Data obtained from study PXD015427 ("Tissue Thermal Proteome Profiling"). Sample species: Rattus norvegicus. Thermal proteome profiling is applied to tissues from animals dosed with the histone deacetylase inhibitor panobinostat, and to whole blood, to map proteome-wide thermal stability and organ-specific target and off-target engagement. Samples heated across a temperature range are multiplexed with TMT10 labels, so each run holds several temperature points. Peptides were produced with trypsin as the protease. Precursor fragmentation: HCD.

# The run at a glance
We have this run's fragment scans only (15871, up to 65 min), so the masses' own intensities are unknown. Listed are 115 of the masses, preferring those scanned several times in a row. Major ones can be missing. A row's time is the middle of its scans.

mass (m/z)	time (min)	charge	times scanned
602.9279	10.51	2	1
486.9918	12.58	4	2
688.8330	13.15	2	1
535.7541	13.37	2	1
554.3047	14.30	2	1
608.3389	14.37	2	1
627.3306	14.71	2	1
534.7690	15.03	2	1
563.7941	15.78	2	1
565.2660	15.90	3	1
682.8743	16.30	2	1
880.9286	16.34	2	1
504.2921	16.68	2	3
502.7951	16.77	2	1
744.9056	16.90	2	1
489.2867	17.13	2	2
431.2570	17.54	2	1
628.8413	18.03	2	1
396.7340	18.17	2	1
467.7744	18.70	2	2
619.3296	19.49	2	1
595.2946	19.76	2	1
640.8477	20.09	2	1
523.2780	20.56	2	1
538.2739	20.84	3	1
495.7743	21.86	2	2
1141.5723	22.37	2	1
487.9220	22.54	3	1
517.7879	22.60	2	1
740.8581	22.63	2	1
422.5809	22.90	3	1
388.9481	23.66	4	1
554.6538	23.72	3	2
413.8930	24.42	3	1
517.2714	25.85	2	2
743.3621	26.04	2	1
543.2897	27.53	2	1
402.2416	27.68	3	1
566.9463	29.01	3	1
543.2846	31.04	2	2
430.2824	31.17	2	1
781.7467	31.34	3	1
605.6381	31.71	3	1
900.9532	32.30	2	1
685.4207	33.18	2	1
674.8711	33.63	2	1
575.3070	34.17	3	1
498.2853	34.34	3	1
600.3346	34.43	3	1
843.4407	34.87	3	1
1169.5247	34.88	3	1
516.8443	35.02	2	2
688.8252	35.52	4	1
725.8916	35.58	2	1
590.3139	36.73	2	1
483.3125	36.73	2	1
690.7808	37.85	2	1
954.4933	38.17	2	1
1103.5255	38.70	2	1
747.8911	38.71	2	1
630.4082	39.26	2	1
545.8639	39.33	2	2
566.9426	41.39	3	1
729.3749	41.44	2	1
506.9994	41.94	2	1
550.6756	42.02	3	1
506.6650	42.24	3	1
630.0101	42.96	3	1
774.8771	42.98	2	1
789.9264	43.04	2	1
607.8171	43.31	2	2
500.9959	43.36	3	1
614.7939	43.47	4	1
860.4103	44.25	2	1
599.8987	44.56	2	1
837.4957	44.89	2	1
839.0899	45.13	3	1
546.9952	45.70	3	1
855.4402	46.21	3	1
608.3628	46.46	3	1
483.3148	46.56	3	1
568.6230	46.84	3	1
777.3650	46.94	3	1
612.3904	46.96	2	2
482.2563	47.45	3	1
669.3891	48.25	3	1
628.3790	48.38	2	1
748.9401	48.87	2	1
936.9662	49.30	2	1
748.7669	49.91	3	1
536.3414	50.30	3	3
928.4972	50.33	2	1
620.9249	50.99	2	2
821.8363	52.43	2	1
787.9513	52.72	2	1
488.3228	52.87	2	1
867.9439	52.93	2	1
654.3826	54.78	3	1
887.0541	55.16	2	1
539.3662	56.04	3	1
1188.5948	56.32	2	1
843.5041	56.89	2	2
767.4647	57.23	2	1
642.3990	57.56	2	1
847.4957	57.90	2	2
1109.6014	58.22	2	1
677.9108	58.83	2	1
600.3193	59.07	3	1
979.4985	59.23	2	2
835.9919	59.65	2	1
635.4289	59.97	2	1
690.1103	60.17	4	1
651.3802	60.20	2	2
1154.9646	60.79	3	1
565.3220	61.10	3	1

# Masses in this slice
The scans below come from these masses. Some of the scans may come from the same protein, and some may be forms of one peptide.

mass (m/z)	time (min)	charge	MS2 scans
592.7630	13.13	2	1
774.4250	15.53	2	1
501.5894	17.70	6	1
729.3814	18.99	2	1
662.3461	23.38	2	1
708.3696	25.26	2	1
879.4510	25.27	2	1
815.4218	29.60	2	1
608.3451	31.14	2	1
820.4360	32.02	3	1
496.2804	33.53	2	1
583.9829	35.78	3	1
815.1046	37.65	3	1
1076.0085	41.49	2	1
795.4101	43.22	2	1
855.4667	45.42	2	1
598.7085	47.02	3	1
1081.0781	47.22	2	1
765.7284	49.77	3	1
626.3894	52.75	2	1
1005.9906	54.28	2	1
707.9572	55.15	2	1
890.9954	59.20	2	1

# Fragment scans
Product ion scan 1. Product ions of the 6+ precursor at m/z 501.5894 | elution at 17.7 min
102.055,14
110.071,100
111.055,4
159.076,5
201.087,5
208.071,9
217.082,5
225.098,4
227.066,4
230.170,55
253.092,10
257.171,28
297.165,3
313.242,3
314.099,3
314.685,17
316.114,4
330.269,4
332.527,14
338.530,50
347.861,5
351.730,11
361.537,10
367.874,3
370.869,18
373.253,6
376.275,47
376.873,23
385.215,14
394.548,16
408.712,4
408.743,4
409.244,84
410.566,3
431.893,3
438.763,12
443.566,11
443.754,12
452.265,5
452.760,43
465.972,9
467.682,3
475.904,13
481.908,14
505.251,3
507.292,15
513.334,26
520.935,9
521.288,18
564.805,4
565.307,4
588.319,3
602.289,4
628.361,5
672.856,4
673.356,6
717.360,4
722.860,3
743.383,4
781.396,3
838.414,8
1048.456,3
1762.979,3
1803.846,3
Sequence: [TMT6plex]-K[TMT6plex]DDSHSAEDSEDEK[TMT6plex]DDHK[TMT6plex] as its M+1 isotope (99%)
Fragment matches:
376.28 → y1
513.33 → y2
257.17 → y2^2
628.36 → y3
314.69 → y3^2
743.38 → y4
410.57 → y6^3
672.86 → y7^2
520.94 → y9^3
838.41 → y10^2
602.29 → y11^3
351.73 → b2^2
409.24 → b3^2
452.76 → b4^2
521.29 → b5^2
347.86 → b5^3
564.81 → b6^2
376.87 → b6^3
443.57 → b8^3
481.91 → b9^3
443.75 → b4-H2O^2
159.08 → int(SA)
201.09 → int(AE)
217.08 → int(SE)
225.10 → int(SH)
253.09 → int(DH)
316.11 → int(AED)
588.32 → int(K[TMT6plex]DD)
717.36 → int(DEK[TMT6plex]D)
102.06 → immonium E
110.07 → immonium H
230.17 → intact tag
565.31 → b6^2 13C
673.36 → y7^2 13C

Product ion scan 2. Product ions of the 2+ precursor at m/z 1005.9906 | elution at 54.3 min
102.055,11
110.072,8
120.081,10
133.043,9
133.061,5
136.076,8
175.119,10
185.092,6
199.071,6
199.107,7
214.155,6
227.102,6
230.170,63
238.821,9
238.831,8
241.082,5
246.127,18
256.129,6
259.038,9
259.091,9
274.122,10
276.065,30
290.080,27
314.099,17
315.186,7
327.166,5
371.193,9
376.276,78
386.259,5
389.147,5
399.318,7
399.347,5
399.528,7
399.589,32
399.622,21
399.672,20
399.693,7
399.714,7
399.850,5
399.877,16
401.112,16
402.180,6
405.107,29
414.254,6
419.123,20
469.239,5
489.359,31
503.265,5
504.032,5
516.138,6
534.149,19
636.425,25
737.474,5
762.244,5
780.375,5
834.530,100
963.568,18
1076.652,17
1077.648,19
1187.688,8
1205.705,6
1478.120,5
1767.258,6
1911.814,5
Sequence: DC[Carbamidomethyl]EEC[Carbamidomethyl]IQLEPTFIK[TMT6plex] (99%)
Fragment matches:
376.28 → y1
489.36 → y2
636.43 → y3
737.47 → y4
834.53 → y5
963.57 → y6
1076.65 → y7
276.07 → b2
405.11 → b3
534.15 → b4
1187.69 → y8-NH3
516.14 → b4-H2O
199.11 → int(PT)
227.10 → int(EP)
241.08 → int(EE-H2O)
246.13 → int(C[Carbamidomethyl]I-CO)
259.09 → int(EE)
274.12 → int(C[Carbamidomethyl]I)
290.08 → int(C[Carbamidomethyl]E)
371.19 → int(QLE)
401.11 → int(C[Carbamidomethyl]EE-H2O)
402.18 → int(C[Carbamidomethyl]IQ)
419.12 → int(C[Carbamidomethyl]EE)
102.06 → immonium E
120.08 → immonium F
133.04 → immonium C(cam)
230.17 → intact tag
1077.65 → y7 13C

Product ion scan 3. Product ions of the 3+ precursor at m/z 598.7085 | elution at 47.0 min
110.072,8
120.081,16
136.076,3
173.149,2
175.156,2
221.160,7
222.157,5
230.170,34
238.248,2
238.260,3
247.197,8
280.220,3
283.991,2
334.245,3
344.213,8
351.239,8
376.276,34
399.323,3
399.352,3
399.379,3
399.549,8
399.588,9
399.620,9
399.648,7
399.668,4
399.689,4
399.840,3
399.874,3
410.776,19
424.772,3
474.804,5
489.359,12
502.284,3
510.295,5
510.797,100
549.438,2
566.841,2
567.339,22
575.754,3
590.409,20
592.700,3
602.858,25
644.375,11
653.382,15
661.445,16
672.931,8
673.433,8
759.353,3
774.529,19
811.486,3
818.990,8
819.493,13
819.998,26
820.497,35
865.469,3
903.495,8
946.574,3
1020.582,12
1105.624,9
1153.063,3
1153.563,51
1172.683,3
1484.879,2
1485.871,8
Sequence: [TMT6plex]-K[TMT6plex]NFGDLATIK[TMT6plex] (99%)
Fragment matches:
376.28 → y1
489.36 → y2
590.41 → y3
661.45 → y4
774.53 → y5
946.57 → y7
351.24 → b2^2
424.77 → b3^2
1020.58 → b5
510.80 → b5^2
567.34 → b6^2
602.86 → b7^2
653.38 → b8^2
502.28 → b5-NH3^2
644.38 → b8-H2O^2
592.70 → parent-H2O^3
120.08 → immonium F
230.17 → intact tag

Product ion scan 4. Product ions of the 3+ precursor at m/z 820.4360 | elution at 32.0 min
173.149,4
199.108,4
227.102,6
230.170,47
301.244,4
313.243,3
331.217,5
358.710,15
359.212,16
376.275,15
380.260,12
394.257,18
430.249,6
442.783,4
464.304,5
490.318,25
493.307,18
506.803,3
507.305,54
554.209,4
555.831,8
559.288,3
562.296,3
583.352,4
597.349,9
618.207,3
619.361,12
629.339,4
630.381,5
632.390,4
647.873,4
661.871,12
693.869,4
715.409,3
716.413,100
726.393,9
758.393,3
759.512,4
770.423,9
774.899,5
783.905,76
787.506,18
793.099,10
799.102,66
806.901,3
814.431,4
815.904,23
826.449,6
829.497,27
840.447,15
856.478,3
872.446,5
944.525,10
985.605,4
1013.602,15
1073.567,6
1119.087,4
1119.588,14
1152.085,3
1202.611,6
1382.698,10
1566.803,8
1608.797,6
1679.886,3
Sequence: [TMT6plex]-EAK[TMT6plex]PEPM[Oxidation]EEDLPENK[TMT6plex] (99%)
Fragment matches:
376.28 → y1
490.32 → y2
619.36 → y3
716.41 → y4
358.71 → y4^2
829.50 → y5
944.53 → y6
1073.57 → y7
1202.61 → y8
359.21 → b1
430.25 → b2
787.51 → b3
394.26 → b3^2
442.78 → b4^2
1013.60 → b5
507.31 → b5^2
555.83 → b6^2
693.87 → b8^2
758.39 → b9^2
815.90 → b10^2
872.45 → b11^2
1382.70 → y10-CH4SO
1608.80 → y12-CH4SO
1566.80 → b10-CH4SO
806.90 → b10-H2O^2
1679.89 → b11-CH4SO
331.22 → a1
759.51 → a3
985.61 → a5
799.10 → parent-CH4SO^3
814.43 → parent-H2O^3
199.11 → int(PE-CO)
227.10 → int(PE)
618.21 → int(PM[Oxidation]EED)
230.17 → intact tag

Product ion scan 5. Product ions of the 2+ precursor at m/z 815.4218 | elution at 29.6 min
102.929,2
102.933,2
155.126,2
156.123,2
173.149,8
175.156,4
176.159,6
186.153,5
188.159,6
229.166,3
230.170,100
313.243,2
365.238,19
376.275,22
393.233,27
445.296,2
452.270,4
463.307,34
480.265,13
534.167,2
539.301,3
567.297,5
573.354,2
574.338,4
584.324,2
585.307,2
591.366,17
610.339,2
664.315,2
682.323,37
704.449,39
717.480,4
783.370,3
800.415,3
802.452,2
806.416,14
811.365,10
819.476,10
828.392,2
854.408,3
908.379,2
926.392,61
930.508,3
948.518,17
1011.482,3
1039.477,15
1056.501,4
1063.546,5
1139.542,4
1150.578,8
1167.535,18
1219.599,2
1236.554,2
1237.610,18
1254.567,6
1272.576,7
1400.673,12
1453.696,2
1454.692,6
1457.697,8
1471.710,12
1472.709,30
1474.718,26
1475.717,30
Sequence: [TMT6plex]-YSSDEDLQSK[TMT6plex] (99%)
Fragment matches:
376.28 → y1
463.31 → y2
591.37 → y3
704.45 → y4
819.48 → y5
948.52 → y6
1063.55 → y7
1150.58 → y8
1237.61 → y9
393.23 → b1
480.27 → b2
567.30 → b3
682.32 → b4
811.37 → b5
926.39 → b6
1039.48 → b7
1167.54 → b8
1254.57 → b9
445.30 → y2-H2O
573.35 → y3-H2O
574.34 → y3-NH3
802.45 → y5-NH3
930.51 → y6-H2O
1219.60 → y9-H2O
664.32 → b4-H2O
908.38 → b6-H2O
1236.55 → b9-H2O
365.24 → a1
452.27 → a2
539.30 → a3
783.37 → a5
1011.48 → a7
1139.54 → a8
806.42 → parent-H2O^2
230.17 → intact tag

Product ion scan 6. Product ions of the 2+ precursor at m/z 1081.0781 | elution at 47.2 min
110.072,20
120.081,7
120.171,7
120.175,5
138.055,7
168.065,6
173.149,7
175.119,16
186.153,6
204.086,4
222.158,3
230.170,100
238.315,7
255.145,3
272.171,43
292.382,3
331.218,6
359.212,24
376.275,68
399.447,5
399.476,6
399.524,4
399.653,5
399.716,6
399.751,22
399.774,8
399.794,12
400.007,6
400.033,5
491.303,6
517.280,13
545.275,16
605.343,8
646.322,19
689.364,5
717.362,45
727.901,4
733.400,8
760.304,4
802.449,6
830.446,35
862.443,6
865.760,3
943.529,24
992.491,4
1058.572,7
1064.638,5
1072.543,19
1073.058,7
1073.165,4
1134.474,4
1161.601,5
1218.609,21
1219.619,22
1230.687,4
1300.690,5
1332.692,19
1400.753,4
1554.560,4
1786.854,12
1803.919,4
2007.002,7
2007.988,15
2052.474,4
Sequence: [TMT6plex]-EGETAILGGIEEQNDK[TMT6plex] (99%)
Fragment matches:
376.28 → y1
491.30 → y2
605.34 → y3
733.40 → y4
862.44 → y5
1161.60 → y8
1218.61 → y9
359.21 → b1
545.28 → b3
646.32 → b4
717.36 → b5
830.45 → b6
943.53 → b7
331.22 → a1
517.28 → a3
689.36 → a5
802.45 → a6
1072.54 → parent-NH3^2
230.17 → intact tag
1219.62 → y9 13C

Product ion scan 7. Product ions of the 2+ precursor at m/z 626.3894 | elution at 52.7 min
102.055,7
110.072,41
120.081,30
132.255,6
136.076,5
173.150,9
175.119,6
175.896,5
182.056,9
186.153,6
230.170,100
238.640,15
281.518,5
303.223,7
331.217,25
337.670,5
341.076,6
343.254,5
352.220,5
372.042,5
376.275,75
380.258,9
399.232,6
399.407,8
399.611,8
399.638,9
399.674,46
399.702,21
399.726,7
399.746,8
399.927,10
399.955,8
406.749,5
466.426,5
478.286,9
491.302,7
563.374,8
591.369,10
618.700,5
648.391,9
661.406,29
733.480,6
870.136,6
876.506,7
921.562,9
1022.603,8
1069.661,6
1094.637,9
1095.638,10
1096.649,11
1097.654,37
Sequence: [TMT6plex]-TFIGLDK[TMT6plex] (90%) / [TMT6plex]-TFLGLDK[TMT6plex] (10%)
Fragment matches, taking the likeliest candidate:
376.28 → y1
491.30 → y2
661.41 → y4
921.56 → y6
331.22 → b1
478.29 → b2
591.37 → b3
648.39 → b4
876.51 → b6
303.22 → a1
563.37 → a3
120.08 → immonium F
230.17 → intact tag

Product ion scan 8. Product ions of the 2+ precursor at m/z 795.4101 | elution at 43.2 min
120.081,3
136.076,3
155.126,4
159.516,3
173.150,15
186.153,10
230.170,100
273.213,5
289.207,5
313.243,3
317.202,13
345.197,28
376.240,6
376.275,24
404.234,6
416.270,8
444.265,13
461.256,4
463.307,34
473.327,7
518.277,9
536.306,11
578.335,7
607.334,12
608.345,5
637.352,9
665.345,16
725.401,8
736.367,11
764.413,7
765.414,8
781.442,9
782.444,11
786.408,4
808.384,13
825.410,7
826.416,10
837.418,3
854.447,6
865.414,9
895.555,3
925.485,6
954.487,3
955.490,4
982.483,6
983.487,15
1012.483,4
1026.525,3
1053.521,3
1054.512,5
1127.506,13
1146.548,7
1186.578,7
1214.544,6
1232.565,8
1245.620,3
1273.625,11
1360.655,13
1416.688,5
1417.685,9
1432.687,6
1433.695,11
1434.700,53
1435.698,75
Sequence: [TMT6plex]-DVYEEFDSK[TMT6plex] (99%)
Fragment matches:
376.28 → y1
463.31 → y2
578.34 → y3
725.40 → y4
854.45 → y5
983.49 → y6
1146.55 → y7
1245.62 → y8
345.20 → b1
444.27 → b2
607.33 → b3
736.37 → b4
865.41 → b5
1012.48 → b6
1127.51 → b7
1214.54 → b8
837.42 → y5-NH3
317.20 → a1
416.27 → a2
786.41 → parent-H2O^2
120.08 → immonium F
136.08 → immonium Y
230.17 → intact tag

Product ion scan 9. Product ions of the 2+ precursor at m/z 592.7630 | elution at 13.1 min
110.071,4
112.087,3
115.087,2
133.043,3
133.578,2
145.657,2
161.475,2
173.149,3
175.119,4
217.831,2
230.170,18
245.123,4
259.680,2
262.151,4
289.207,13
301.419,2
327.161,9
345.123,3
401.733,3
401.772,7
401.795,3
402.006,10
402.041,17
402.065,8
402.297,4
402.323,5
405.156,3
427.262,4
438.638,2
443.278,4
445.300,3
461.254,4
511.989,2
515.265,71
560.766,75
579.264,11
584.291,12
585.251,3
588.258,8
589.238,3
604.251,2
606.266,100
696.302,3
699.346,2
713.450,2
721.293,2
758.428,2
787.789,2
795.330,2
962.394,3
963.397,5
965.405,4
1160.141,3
Sequence: [TMT6plex]-SM[Oxidation]DPSC[Carbamidomethyl]SR (90%)
Fragment matches:
175.12 → y1
262.15 → y2
606.27 → y5
721.29 → y6
579.26 → b3
245.12 → y2-NH3
405.16 → y3-NH3
588.26 → y5-H2O
589.24 → y5-NH3
515.27 → b3-CH4SO
699.35 → b5-CH4SO
289.21 → a1
560.77 → parent-CH4SO^2
345.12 → int(PSC[Carbamidomethyl])
112.09 → immonium R-NH3
133.04 → immonium C(cam)
230.17 → intact tag

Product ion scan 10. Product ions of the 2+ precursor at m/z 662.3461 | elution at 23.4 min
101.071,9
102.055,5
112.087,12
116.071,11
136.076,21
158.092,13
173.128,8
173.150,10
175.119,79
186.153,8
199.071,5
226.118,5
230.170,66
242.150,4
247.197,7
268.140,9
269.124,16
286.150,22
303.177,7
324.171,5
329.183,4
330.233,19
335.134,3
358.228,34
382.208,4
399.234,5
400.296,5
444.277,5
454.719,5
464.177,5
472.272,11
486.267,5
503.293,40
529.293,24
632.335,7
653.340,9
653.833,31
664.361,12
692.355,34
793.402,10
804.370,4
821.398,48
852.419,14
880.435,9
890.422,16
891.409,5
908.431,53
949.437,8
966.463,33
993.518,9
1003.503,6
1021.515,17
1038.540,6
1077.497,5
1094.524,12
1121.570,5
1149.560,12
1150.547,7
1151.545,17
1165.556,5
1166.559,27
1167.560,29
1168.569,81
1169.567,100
Sequence: [TMT6plex]-QNGYESLQR (99%)
Fragment matches:
175.12 → y1
303.18 → y2
503.29 → y4
632.34 → y5
852.42 → y7
966.46 → y8
358.23 → b1
472.27 → b2
529.29 → b3
692.36 → b4
821.40 → b5
908.43 → b6
1021.52 → b7
158.09 → y1-NH3
286.15 → y2-NH3
399.23 → y3-NH3
486.27 → y4-NH3
949.44 → y8-NH3
804.37 → b5-NH3
890.42 → b6-H2O
891.41 → b6-NH3
1003.50 → b7-H2O
330.23 → a1
444.28 → a2
664.36 → a4
793.40 → a5
880.44 → a6
993.52 → a7
653.34 → parent-H2O^2
653.83 → parent-NH3^2
242.15 → int(LQ)
329.18 → int(SLQ)
335.13 → int(NGY)
464.18 → int(NGYE)
101.07 → immonium Q
102.06 → immonium E
112.09 → immonium R-NH3
136.08 → immonium Y
230.17 → intact tag

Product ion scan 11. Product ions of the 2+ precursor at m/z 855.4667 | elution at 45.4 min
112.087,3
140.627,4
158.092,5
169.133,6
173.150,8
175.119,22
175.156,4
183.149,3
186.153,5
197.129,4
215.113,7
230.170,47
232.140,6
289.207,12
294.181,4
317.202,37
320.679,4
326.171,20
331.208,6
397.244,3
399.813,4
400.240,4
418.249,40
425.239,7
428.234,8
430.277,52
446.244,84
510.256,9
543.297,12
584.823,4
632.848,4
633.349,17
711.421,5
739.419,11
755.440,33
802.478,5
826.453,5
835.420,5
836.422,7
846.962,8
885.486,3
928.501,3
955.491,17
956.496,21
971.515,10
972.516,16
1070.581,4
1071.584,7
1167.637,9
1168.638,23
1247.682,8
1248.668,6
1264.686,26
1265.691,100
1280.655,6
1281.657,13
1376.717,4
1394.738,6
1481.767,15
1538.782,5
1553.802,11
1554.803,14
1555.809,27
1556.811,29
Sequence: [TMT6plex]-SEPPVSEPLDVVGR (99%)
Fragment matches:
175.12 → y1
232.14 → y2
331.21 → y3
430.28 → y4
755.44 → y7
971.52 → y9
1070.58 → y10
1167.64 → y11
1264.69 → y12
632.85 → y12^2
317.20 → b1
446.24 → b2
543.30 → b3
739.42 → b5
826.45 → b6
955.49 → b7
1280.66 → b10
158.09 → y1-NH3
215.11 → y2-NH3
428.23 → b2-H2O
289.21 → a1
418.25 → a2
711.42 → a5
169.13 → int(PV-CO)
197.13 → int(PV)
294.18 → int(PPV)
326.17 → int(PLD)
425.24 → int(PLDV)
510.26 → int(PPVSE)
112.09 → immonium R-NH3
230.17 → intact tag

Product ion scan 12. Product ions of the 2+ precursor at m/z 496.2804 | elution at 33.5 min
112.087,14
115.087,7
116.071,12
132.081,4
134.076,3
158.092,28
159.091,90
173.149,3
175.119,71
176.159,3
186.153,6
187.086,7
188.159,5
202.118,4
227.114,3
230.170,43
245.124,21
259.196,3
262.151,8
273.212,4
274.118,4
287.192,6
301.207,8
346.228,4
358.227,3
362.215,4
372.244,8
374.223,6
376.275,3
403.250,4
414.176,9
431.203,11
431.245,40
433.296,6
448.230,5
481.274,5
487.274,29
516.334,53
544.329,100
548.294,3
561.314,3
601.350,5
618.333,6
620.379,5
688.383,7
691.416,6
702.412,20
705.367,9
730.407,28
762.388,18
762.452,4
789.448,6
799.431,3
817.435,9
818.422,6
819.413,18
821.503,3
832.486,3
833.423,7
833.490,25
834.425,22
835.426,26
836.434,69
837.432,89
Sequence: [TMT6plex]-GSGLWSR (99%)
Fragment matches:
175.12 → y1
262.15 → y2
448.23 → y3
561.31 → y4
618.33 → y5
705.37 → y6
287.19 → b1
374.22 → b2
431.25 → b3
544.33 → b4
730.41 → b5
817.44 → b6
158.09 → y1-NH3
245.12 → y2-NH3
431.20 → y3-NH3
799.43 → b6-H2O
259.20 → a1
346.23 → a2
403.25 → a3
516.33 → a4
702.41 → a5
789.45 → a6
487.27 → parent-H2O^2
274.12 → int(WS)
112.09 → immonium R-NH3
159.09 → immonium W
230.17 → intact tag

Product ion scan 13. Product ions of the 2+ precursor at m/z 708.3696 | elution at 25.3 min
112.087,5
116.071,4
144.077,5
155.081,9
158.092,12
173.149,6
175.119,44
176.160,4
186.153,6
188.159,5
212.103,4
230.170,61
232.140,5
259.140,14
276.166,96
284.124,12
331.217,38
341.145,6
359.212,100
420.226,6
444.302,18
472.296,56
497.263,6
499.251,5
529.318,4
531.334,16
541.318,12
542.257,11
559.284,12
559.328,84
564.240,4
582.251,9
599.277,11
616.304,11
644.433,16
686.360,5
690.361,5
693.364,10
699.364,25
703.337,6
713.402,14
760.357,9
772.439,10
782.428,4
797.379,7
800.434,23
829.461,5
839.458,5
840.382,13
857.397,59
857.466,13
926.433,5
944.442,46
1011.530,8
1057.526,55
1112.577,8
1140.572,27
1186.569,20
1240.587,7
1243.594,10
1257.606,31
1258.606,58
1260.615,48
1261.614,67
Sequence: [TMT6plex]-ELSPGSGPGETR (99%)
Fragment matches:
175.12 → y1
276.17 → y2
559.28 → y5
616.30 → y6
703.34 → y7
760.36 → y8
944.44 → y10
1057.53 → y11
359.21 → b1
472.30 → b2
559.33 → b3
713.40 → b5
800.43 → b6
1011.53 → b9
1140.57 → b10
158.09 → y1-NH3
259.14 → y2-NH3
542.26 → y5-NH3
599.28 → y6-NH3
840.38 → y9-NH3
926.43 → y10-H2O
541.32 → b3-H2O
782.43 → b6-H2O
331.22 → a1
444.30 → a2
531.33 → a3
772.44 → a6
1112.58 → a10
699.36 → parent-H2O^2
155.08 → int(PG)
212.10 → int(GPG)
284.12 → int(PGE)
341.15 → int(GPGE)
112.09 → immonium R-NH3
230.17 → intact tag

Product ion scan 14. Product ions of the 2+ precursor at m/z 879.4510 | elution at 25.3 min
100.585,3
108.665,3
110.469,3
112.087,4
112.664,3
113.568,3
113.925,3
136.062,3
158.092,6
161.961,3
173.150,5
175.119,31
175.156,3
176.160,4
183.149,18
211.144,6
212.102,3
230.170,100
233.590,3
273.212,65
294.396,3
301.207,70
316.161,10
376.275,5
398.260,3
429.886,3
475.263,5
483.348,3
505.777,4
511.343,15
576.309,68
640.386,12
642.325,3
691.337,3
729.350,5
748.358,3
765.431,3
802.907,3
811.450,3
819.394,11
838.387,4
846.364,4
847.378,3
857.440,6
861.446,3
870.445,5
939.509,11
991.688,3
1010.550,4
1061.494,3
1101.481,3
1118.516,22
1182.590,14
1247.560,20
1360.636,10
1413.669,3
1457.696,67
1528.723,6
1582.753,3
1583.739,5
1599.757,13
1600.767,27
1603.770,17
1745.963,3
Sequence: [TMT6plex]-APIEGNQAGDTAASAR (99%)
Fragment matches:
175.12 → y1
475.26 → y5
576.31 → y6
691.34 → y7
748.36 → y8
819.39 → y9
1061.49 → y11
1118.52 → y12
1247.56 → y13
1360.64 → y14
1457.70 → y15
729.35 → y15^2
301.21 → b1
398.26 → b2
511.34 → b3
640.39 → b4
811.45 → b6
939.51 → b7
1010.55 → b8
1182.59 → b10
158.09 → y1-NH3
316.16 → y3-NH3
1101.48 → y12-NH3
273.21 → a1
483.35 → a3
870.45 → parent-H2O^2
183.15 → int(PI-CO)
211.14 → int(PI)
112.09 → immonium R-NH3
230.17 → intact tag

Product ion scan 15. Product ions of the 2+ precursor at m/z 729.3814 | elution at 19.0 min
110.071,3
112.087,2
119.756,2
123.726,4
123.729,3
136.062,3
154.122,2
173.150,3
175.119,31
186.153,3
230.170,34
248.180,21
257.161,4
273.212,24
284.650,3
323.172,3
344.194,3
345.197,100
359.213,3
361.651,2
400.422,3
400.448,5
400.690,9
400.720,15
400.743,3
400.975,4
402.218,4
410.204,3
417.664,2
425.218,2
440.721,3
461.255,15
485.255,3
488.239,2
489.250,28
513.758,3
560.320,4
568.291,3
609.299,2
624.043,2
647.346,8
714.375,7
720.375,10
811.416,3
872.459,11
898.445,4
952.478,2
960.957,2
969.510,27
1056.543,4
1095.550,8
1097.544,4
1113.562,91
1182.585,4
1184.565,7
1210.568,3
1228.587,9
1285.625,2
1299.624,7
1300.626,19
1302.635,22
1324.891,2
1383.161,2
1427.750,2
Sequence: [TMT6plex]-N[Deamidated]GSPPQSAGASVR (99%)
Fragment matches:
175.12 → y1
560.32 → y6
647.35 → y7
872.46 → y9
969.51 → y10
485.26 → y10^2
1056.54 → y11
1113.56 → y12
345.20 → b1
402.22 → b2
489.25 → b3
811.42 → b6
898.45 → b7
1097.54 → b10
1184.57 → b11
257.16 → y2-NH3
344.19 → y3-NH3
952.48 → y10-NH3
1095.55 → y12-H2O
568.29 → b4-H2O
461.26 → a3
720.38 → parent-H2O^2
323.17 → int(PPQ)
410.20 → int(SPPQ)
112.09 → immonium R-NH3
230.17 → intact tag

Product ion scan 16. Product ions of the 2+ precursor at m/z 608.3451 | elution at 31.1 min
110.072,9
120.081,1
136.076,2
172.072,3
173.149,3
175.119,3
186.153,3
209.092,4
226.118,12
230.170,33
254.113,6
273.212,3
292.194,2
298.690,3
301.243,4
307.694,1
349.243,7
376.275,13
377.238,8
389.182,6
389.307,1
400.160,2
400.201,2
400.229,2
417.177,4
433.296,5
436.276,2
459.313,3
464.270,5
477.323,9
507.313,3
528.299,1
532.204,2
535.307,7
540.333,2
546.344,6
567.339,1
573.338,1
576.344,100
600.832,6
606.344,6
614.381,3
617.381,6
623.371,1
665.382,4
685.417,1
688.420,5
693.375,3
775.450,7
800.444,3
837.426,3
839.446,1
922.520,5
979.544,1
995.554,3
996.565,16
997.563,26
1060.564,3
Sequence: [TMT6plex]-FSAASM[Oxidation]K[TMT6plex] (90%)
Fragment matches:
376.28 → y1
839.45 → y6
377.24 → b1
464.27 → b2
535.31 → b3
606.34 → b4
693.38 → b5
459.31 → y2-CH4SO
546.34 → y3-CH4SO
617.38 → y4-CH4SO
688.42 → y5-CH4SO
775.45 → y6-CH4SO
349.24 → a1
436.28 → a2
507.31 → a3
665.38 → a5
576.34 → parent-CH4SO^2
120.08 → immonium F
230.17 → intact tag

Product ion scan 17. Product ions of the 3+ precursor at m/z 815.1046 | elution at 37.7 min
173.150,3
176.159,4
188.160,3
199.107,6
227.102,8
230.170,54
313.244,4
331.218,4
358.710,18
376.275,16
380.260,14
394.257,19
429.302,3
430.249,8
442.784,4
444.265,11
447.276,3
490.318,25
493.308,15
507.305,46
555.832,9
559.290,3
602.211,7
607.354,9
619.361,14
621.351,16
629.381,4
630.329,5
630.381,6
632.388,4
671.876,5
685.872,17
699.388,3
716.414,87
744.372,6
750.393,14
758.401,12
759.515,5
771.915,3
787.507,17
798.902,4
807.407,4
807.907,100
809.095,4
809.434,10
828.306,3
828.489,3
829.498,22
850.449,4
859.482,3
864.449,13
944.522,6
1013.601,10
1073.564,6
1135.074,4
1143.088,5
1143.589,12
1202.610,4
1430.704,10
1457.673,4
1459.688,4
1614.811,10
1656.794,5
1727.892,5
Against scan 4, the neutral mass is about 15.99 Da lighter. The peaks in common include that scan's y2, y3, y4, y4^2, y5, y6, y7 and y8. Shifted by that mass, divided by the ion's charge: scan 4's b8^2 to 685.87, b9^2 to 750.39, b10^2 to 807.91, b11^2 to 864.45.
Sequence: [TMT6plex]-EAK[TMT6plex]PEPMEEDLPENK[TMT6plex] (99%)
Fragment matches:
376.28 → y1
490.32 → y2
619.36 → y3
716.41 → y4
358.71 → y4^2
829.50 → y5
944.52 → y6
1073.56 → y7
1202.61 → y8
1430.70 → y10
1656.79 → y12
430.25 → b2
787.51 → b3
394.26 → b3^2
442.78 → b4^2
1013.60 → b5
507.31 → b5^2
555.83 → b6^2
621.35 → b7^2
685.87 → b8^2
750.39 → b9^2
1614.81 → b10
807.91 → b10^2
1727.89 → b11
864.45 → b11^2
699.39 → y4-NH3
798.90 → b10-H2O^2
331.22 → a1
759.52 → a3
809.10 → parent-H2O^3
809.43 → parent-NH3^3
199.11 → int(PE-CO)
227.10 → int(PE)
429.30 → int(AK[TMT6plex])
602.21 → int(PMEED)
230.17 → intact tag

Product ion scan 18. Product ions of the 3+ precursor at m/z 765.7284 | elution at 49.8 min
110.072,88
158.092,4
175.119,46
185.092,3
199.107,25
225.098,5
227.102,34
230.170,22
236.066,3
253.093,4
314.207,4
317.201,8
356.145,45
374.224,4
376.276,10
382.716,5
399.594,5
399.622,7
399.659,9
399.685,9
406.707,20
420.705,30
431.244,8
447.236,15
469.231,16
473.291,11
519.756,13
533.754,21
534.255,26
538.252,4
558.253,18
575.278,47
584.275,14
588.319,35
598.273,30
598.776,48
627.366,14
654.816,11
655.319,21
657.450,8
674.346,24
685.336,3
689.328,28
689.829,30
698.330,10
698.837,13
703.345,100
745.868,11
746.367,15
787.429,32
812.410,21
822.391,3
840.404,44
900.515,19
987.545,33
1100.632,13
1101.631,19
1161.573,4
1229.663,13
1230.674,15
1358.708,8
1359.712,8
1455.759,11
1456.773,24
Sequence: [TMT6plex]-SGVDDHPEELSLLVPTSDR (99%)
Fragment matches:
175.12 → y1
575.28 → y5
674.35 → y6
787.43 → y7
900.52 → y8
987.55 → y9
1100.63 → y10
1229.66 → y11
1358.71 → y12
1455.76 → y13
317.20 → b1
374.22 → b2
473.29 → b3
588.32 → b4
703.35 → b5
840.40 → b6
420.71 → b6^2
469.23 → b7^2
533.75 → b8^2
598.27 → b9^2
654.82 → b10^2
698.33 → b11^2
158.09 → y1-NH3
558.25 → y5-NH3
685.34 → b5-H2O
822.39 → b6-H2O
689.33 → b11-H2O^2
745.87 → b12-H2O^2
812.41 → a6
199.11 → int(PT)
225.10 → int(DH-CO)
227.10 → int(PE)
253.09 → int(DH)
314.21 → int(LSL)
356.15 → int(PEE)
110.07 → immonium H
230.17 → intact tag
534.26 → b8^2 13C
689.83 → b11-H2O^2 13C
698.84 → b11^2 13C
746.37 → b12-H2O^2 13C
1230.67 → y11 13C
1359.71 → y12 13C

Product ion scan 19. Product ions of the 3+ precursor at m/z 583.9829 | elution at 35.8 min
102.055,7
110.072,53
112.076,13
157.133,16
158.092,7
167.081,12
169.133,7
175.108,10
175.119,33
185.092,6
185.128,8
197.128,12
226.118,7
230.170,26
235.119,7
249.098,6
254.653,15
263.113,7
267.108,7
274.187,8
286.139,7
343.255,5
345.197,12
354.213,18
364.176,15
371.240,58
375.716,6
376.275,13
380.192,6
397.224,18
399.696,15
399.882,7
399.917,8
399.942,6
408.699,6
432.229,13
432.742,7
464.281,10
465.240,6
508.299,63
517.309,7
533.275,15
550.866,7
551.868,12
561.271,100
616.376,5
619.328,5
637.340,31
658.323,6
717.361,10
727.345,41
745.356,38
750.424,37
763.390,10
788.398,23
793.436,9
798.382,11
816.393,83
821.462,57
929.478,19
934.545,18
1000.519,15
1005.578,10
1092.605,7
Sequence: [TMT6plex]-DSEPSALALEHPVR (99%)
Fragment matches:
175.12 → y1
274.19 → y2
371.24 → y3
508.30 → y4
254.65 → y4^2
637.34 → y5
750.42 → y6
375.72 → y6^2
821.46 → y7
934.55 → y8
1005.58 → y9
1092.61 → y10
345.20 → b1
432.23 → b2
561.27 → b3
658.32 → b4
745.36 → b5
816.39 → b6
929.48 → b7
1000.52 → b8
158.09 → y1-NH3
354.21 → y3-NH3
619.33 → y5-H2O
727.35 → b5-H2O
798.38 → b6-H2O
533.28 → a3
717.36 → a5
788.40 → a6
157.13 → int(AL-CO)
167.08 → int(PS-H2O)
169.13 → int(PV-CO)
185.09 → int(PS)
185.13 → int(AL)
197.13 → int(PV)
235.12 → int(HP)
249.10 → int(EH-H2O)
267.11 → int(EH)
380.19 → int(LEH)
102.06 → immonium E
110.07 → immonium H
230.17 → intact tag

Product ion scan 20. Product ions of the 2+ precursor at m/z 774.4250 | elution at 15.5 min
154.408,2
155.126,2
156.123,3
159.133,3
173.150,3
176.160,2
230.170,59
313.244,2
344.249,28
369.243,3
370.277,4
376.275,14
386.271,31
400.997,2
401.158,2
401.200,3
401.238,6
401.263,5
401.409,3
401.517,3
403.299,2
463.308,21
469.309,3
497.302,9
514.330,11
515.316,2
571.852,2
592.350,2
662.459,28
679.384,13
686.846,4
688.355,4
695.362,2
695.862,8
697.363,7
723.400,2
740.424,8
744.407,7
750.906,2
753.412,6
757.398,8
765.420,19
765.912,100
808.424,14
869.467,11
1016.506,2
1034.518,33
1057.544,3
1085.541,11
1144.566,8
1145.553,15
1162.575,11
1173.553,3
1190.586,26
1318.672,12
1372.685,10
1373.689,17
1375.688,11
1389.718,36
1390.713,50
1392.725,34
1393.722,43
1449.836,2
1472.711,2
Sequence: [TMT6plex]-RQPEESESK[TMT6plex] (99%)
Fragment matches:
376.28 → y1
463.31 → y2
592.35 → y3
679.38 → y4
808.42 → y5
1034.52 → y7
1162.58 → y8
386.27 → b1
514.33 → b2
740.42 → b4
869.47 → b5
1085.54 → b7
1016.51 → y7-H2O
1144.57 → y8-H2O
1145.55 → y8-NH3
497.30 → b2-NH3
723.40 → b4-NH3
1057.54 → a7
765.42 → parent-H2O^2
765.91 → parent-NH3^2
230.17 → intact tag

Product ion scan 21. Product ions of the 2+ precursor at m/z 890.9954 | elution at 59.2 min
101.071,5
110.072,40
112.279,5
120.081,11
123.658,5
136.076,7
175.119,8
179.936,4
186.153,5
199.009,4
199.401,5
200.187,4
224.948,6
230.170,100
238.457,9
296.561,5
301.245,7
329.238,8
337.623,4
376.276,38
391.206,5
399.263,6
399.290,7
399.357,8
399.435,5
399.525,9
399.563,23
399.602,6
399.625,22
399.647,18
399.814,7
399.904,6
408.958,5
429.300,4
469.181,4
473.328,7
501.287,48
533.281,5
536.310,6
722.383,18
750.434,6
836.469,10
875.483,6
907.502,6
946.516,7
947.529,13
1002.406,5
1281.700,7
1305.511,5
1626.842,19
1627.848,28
Sequence: [TMT6plex]-VGDIGGFAIWC[Carbamidomethyl]K[TMT6plex] (99%)
Fragment matches:
376.28 → y1
536.31 → y2
722.38 → y3
329.24 → b1
501.29 → b3
875.48 → b7
946.52 → b8
301.25 → a1
120.08 → immonium F
230.17 → intact tag

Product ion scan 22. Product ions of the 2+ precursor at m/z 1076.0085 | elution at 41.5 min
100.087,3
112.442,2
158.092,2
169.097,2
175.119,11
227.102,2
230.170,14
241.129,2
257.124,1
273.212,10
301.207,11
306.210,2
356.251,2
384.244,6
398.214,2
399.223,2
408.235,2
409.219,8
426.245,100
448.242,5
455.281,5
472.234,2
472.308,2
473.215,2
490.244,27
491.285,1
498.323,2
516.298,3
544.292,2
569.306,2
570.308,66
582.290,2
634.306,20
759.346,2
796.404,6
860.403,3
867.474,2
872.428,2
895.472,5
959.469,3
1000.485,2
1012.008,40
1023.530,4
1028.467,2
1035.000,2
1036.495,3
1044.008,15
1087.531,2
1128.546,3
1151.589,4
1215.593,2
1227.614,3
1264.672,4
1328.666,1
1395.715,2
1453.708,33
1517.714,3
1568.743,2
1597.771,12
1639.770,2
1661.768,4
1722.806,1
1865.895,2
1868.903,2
Sequence: [TMT6plex]-AM[Oxidation]ADPEVQQIMSDPAM[Oxidation]R (99%)
Fragment matches:
175.12 → y1
490.24 → y4
1517.71 → y13
301.21 → b1
448.24 → b2
634.31 → b4
860.40 → b6
959.47 → b7
1087.53 → b8
1215.59 → b9
1328.67 → b10
1661.77 → b13
158.09 → y1-NH3
426.25 → y4-CH4SO
472.23 → y4-H2O
473.22 → y4-NH3
759.35 → y7-CH4SO
872.43 → y8-CH4SO
1000.49 → y9-CH4SO
1128.55 → y10-CH4SO
1227.61 → y11-CH4SO
1453.71 → y13-CH4SO
1568.74 → y14-CH4SO
1639.77 → y15-CH4SO
384.24 → b2-CH4SO
455.28 → b3-CH4SO
570.31 → b4-CH4SO
796.40 → b6-CH4SO
895.47 → b7-CH4SO
1023.53 → b8-CH4SO
1151.59 → b9-CH4SO
1264.67 → b10-CH4SO
1395.72 → b11-CH4SO
1597.77 → b13-CH4SO
273.21 → a1
491.29 → a3
1044.01 → parent-CH4SO^2
582.29 → int(PEVQQ)
230.17 → intact tag

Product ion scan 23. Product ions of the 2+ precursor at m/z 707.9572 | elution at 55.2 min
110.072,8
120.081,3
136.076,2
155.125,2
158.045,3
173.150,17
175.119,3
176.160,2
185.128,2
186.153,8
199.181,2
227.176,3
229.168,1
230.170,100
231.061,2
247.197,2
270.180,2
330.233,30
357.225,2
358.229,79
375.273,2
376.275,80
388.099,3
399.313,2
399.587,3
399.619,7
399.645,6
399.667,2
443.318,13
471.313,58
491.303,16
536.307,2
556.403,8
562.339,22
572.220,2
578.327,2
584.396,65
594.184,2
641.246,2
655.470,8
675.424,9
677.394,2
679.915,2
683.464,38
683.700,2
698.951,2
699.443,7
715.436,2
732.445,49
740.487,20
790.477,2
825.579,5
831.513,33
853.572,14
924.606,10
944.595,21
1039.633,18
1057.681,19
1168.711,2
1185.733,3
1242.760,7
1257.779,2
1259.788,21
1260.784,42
Sequence: [TMT6plex]-QLLVGLADK[TMT6plex] (99%)
Fragment matches:
376.28 → y1
491.30 → y2
562.34 → y3
675.42 → y4
732.45 → y5
831.51 → y6
944.60 → y7
1057.68 → y8
358.23 → b1
471.31 → b2
584.40 → b3
683.46 → b4
740.49 → b5
853.57 → b6
924.61 → b7
1039.63 → b8
330.23 → a1
443.32 → a2
556.40 → a3
655.47 → a4
825.58 → a6
698.95 → parent-H2O^2
699.44 → parent-NH3^2
185.13 → int(LA)
199.18 → int(LL-CO)
227.18 → int(LL)
270.18 → int(LVG)
230.17 → intact tag

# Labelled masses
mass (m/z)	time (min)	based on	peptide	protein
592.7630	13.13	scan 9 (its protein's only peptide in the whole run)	[TMT6plex]-SM[Oxidation]DPSC[Carbamidomethyl]SR	Myadm (rests on one peptide)
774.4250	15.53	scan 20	[TMT6plex]-RQPEESESK[TMT6plex]	Son
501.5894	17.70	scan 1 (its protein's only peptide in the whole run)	[TMT6plex]-K[TMT6plex]DDSHSAEDSEDEK[TMT6plex]DDHK[TMT6plex] as its M+1 isotope	Nucks1 (rests on one peptide)
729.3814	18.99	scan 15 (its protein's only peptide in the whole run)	[TMT6plex]-N[Deamidated]GSPPQSAGASVR	Neo1 (rests on one peptide)
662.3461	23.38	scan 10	[TMT6plex]-QNGYESLQR	Crlf3
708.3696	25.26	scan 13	[TMT6plex]-ELSPGSGPGETR	Epb41l2
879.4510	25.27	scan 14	[TMT6plex]-APIEGNQAGDTAASAR	Son
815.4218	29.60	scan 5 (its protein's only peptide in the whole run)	[TMT6plex]-YSSDEDLQSK[TMT6plex]	Aif1 (rests on one peptide)
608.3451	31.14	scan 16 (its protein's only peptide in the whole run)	[TMT6plex]-FSAASM[Oxidation]K[TMT6plex]	Nisch (rests on one peptide)
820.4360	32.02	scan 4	[TMT6plex]-EAK[TMT6plex]PEPM[Oxidation]EEDLPENK[TMT6plex]	Stip1
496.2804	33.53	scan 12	[TMT6plex]-GSGLWSR	Mrc1
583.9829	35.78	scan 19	[TMT6plex]-DSEPSALALEHPVR	Son
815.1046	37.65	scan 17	[TMT6plex]-EAK[TMT6plex]PEPMEEDLPENK[TMT6plex]	Stip1
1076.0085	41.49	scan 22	[TMT6plex]-AM[Oxidation]ADPEVQQIMSDPAM[Oxidation]R	Stip1
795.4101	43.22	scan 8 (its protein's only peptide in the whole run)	[TMT6plex]-DVYEEFDSK[TMT6plex]	Pola1 (rests on one peptide)
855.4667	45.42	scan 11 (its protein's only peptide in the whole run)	[TMT6plex]-SEPPVSEPLDVVGR	Pacs1 (rests on one peptide)
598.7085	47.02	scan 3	[TMT6plex]-K[TMT6plex]NFGDLATIK[TMT6plex]	Mrc1
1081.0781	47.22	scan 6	[TMT6plex]-EGETAILGGIEEQNDK[TMT6plex]	Crlf3
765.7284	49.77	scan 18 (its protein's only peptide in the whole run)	[TMT6plex]-SGVDDHPEELSLLVPTSDR	Dbndd2 (rests on one peptide)
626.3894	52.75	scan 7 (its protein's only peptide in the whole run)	[TMT6plex]-TFIGLDK[TMT6plex]	Smc4 (rests on one peptide)
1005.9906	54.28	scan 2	DC[Carbamidomethyl]EEC[Carbamidomethyl]IQLEPTFIK[TMT6plex]	Stip1
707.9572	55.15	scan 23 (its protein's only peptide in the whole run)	[TMT6plex]-QLLVGLADK[TMT6plex]	Snx30 (rests on one peptide)
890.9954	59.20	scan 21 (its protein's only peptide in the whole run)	[TMT6plex]-VGDIGGFAIWC[Carbamidomethyl]K[TMT6plex]	Mvb12a (rests on one peptide)

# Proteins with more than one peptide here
- Scans 2, 4, 17 and 22: 3 peptides of Stress-induced-phosphoprotein 1 (Stip1, O35814). These scans cover residues 208-222, 416-429 and 489-505 of its 543 residues.
- Scans 3 and 12: 2 peptides of Macrophage mannose receptor 1 (Mrc1, D3ZD31). These scans cover residues 139-145 and 837-846 of its 1463 residues.
- Scans 6 and 10: 2 peptides of Cytokine receptor-like factor 3 (Crlf3, A0A8I6AEZ7). These scans cover residues 176-191 and 404-412 of its 506 residues.
- Scans 14, 19 and 20: 3 peptides of Protein SON (Son, F1MAQ7). These scans cover residues 39-54, 131-139 and 159-172 of its 2446 residues.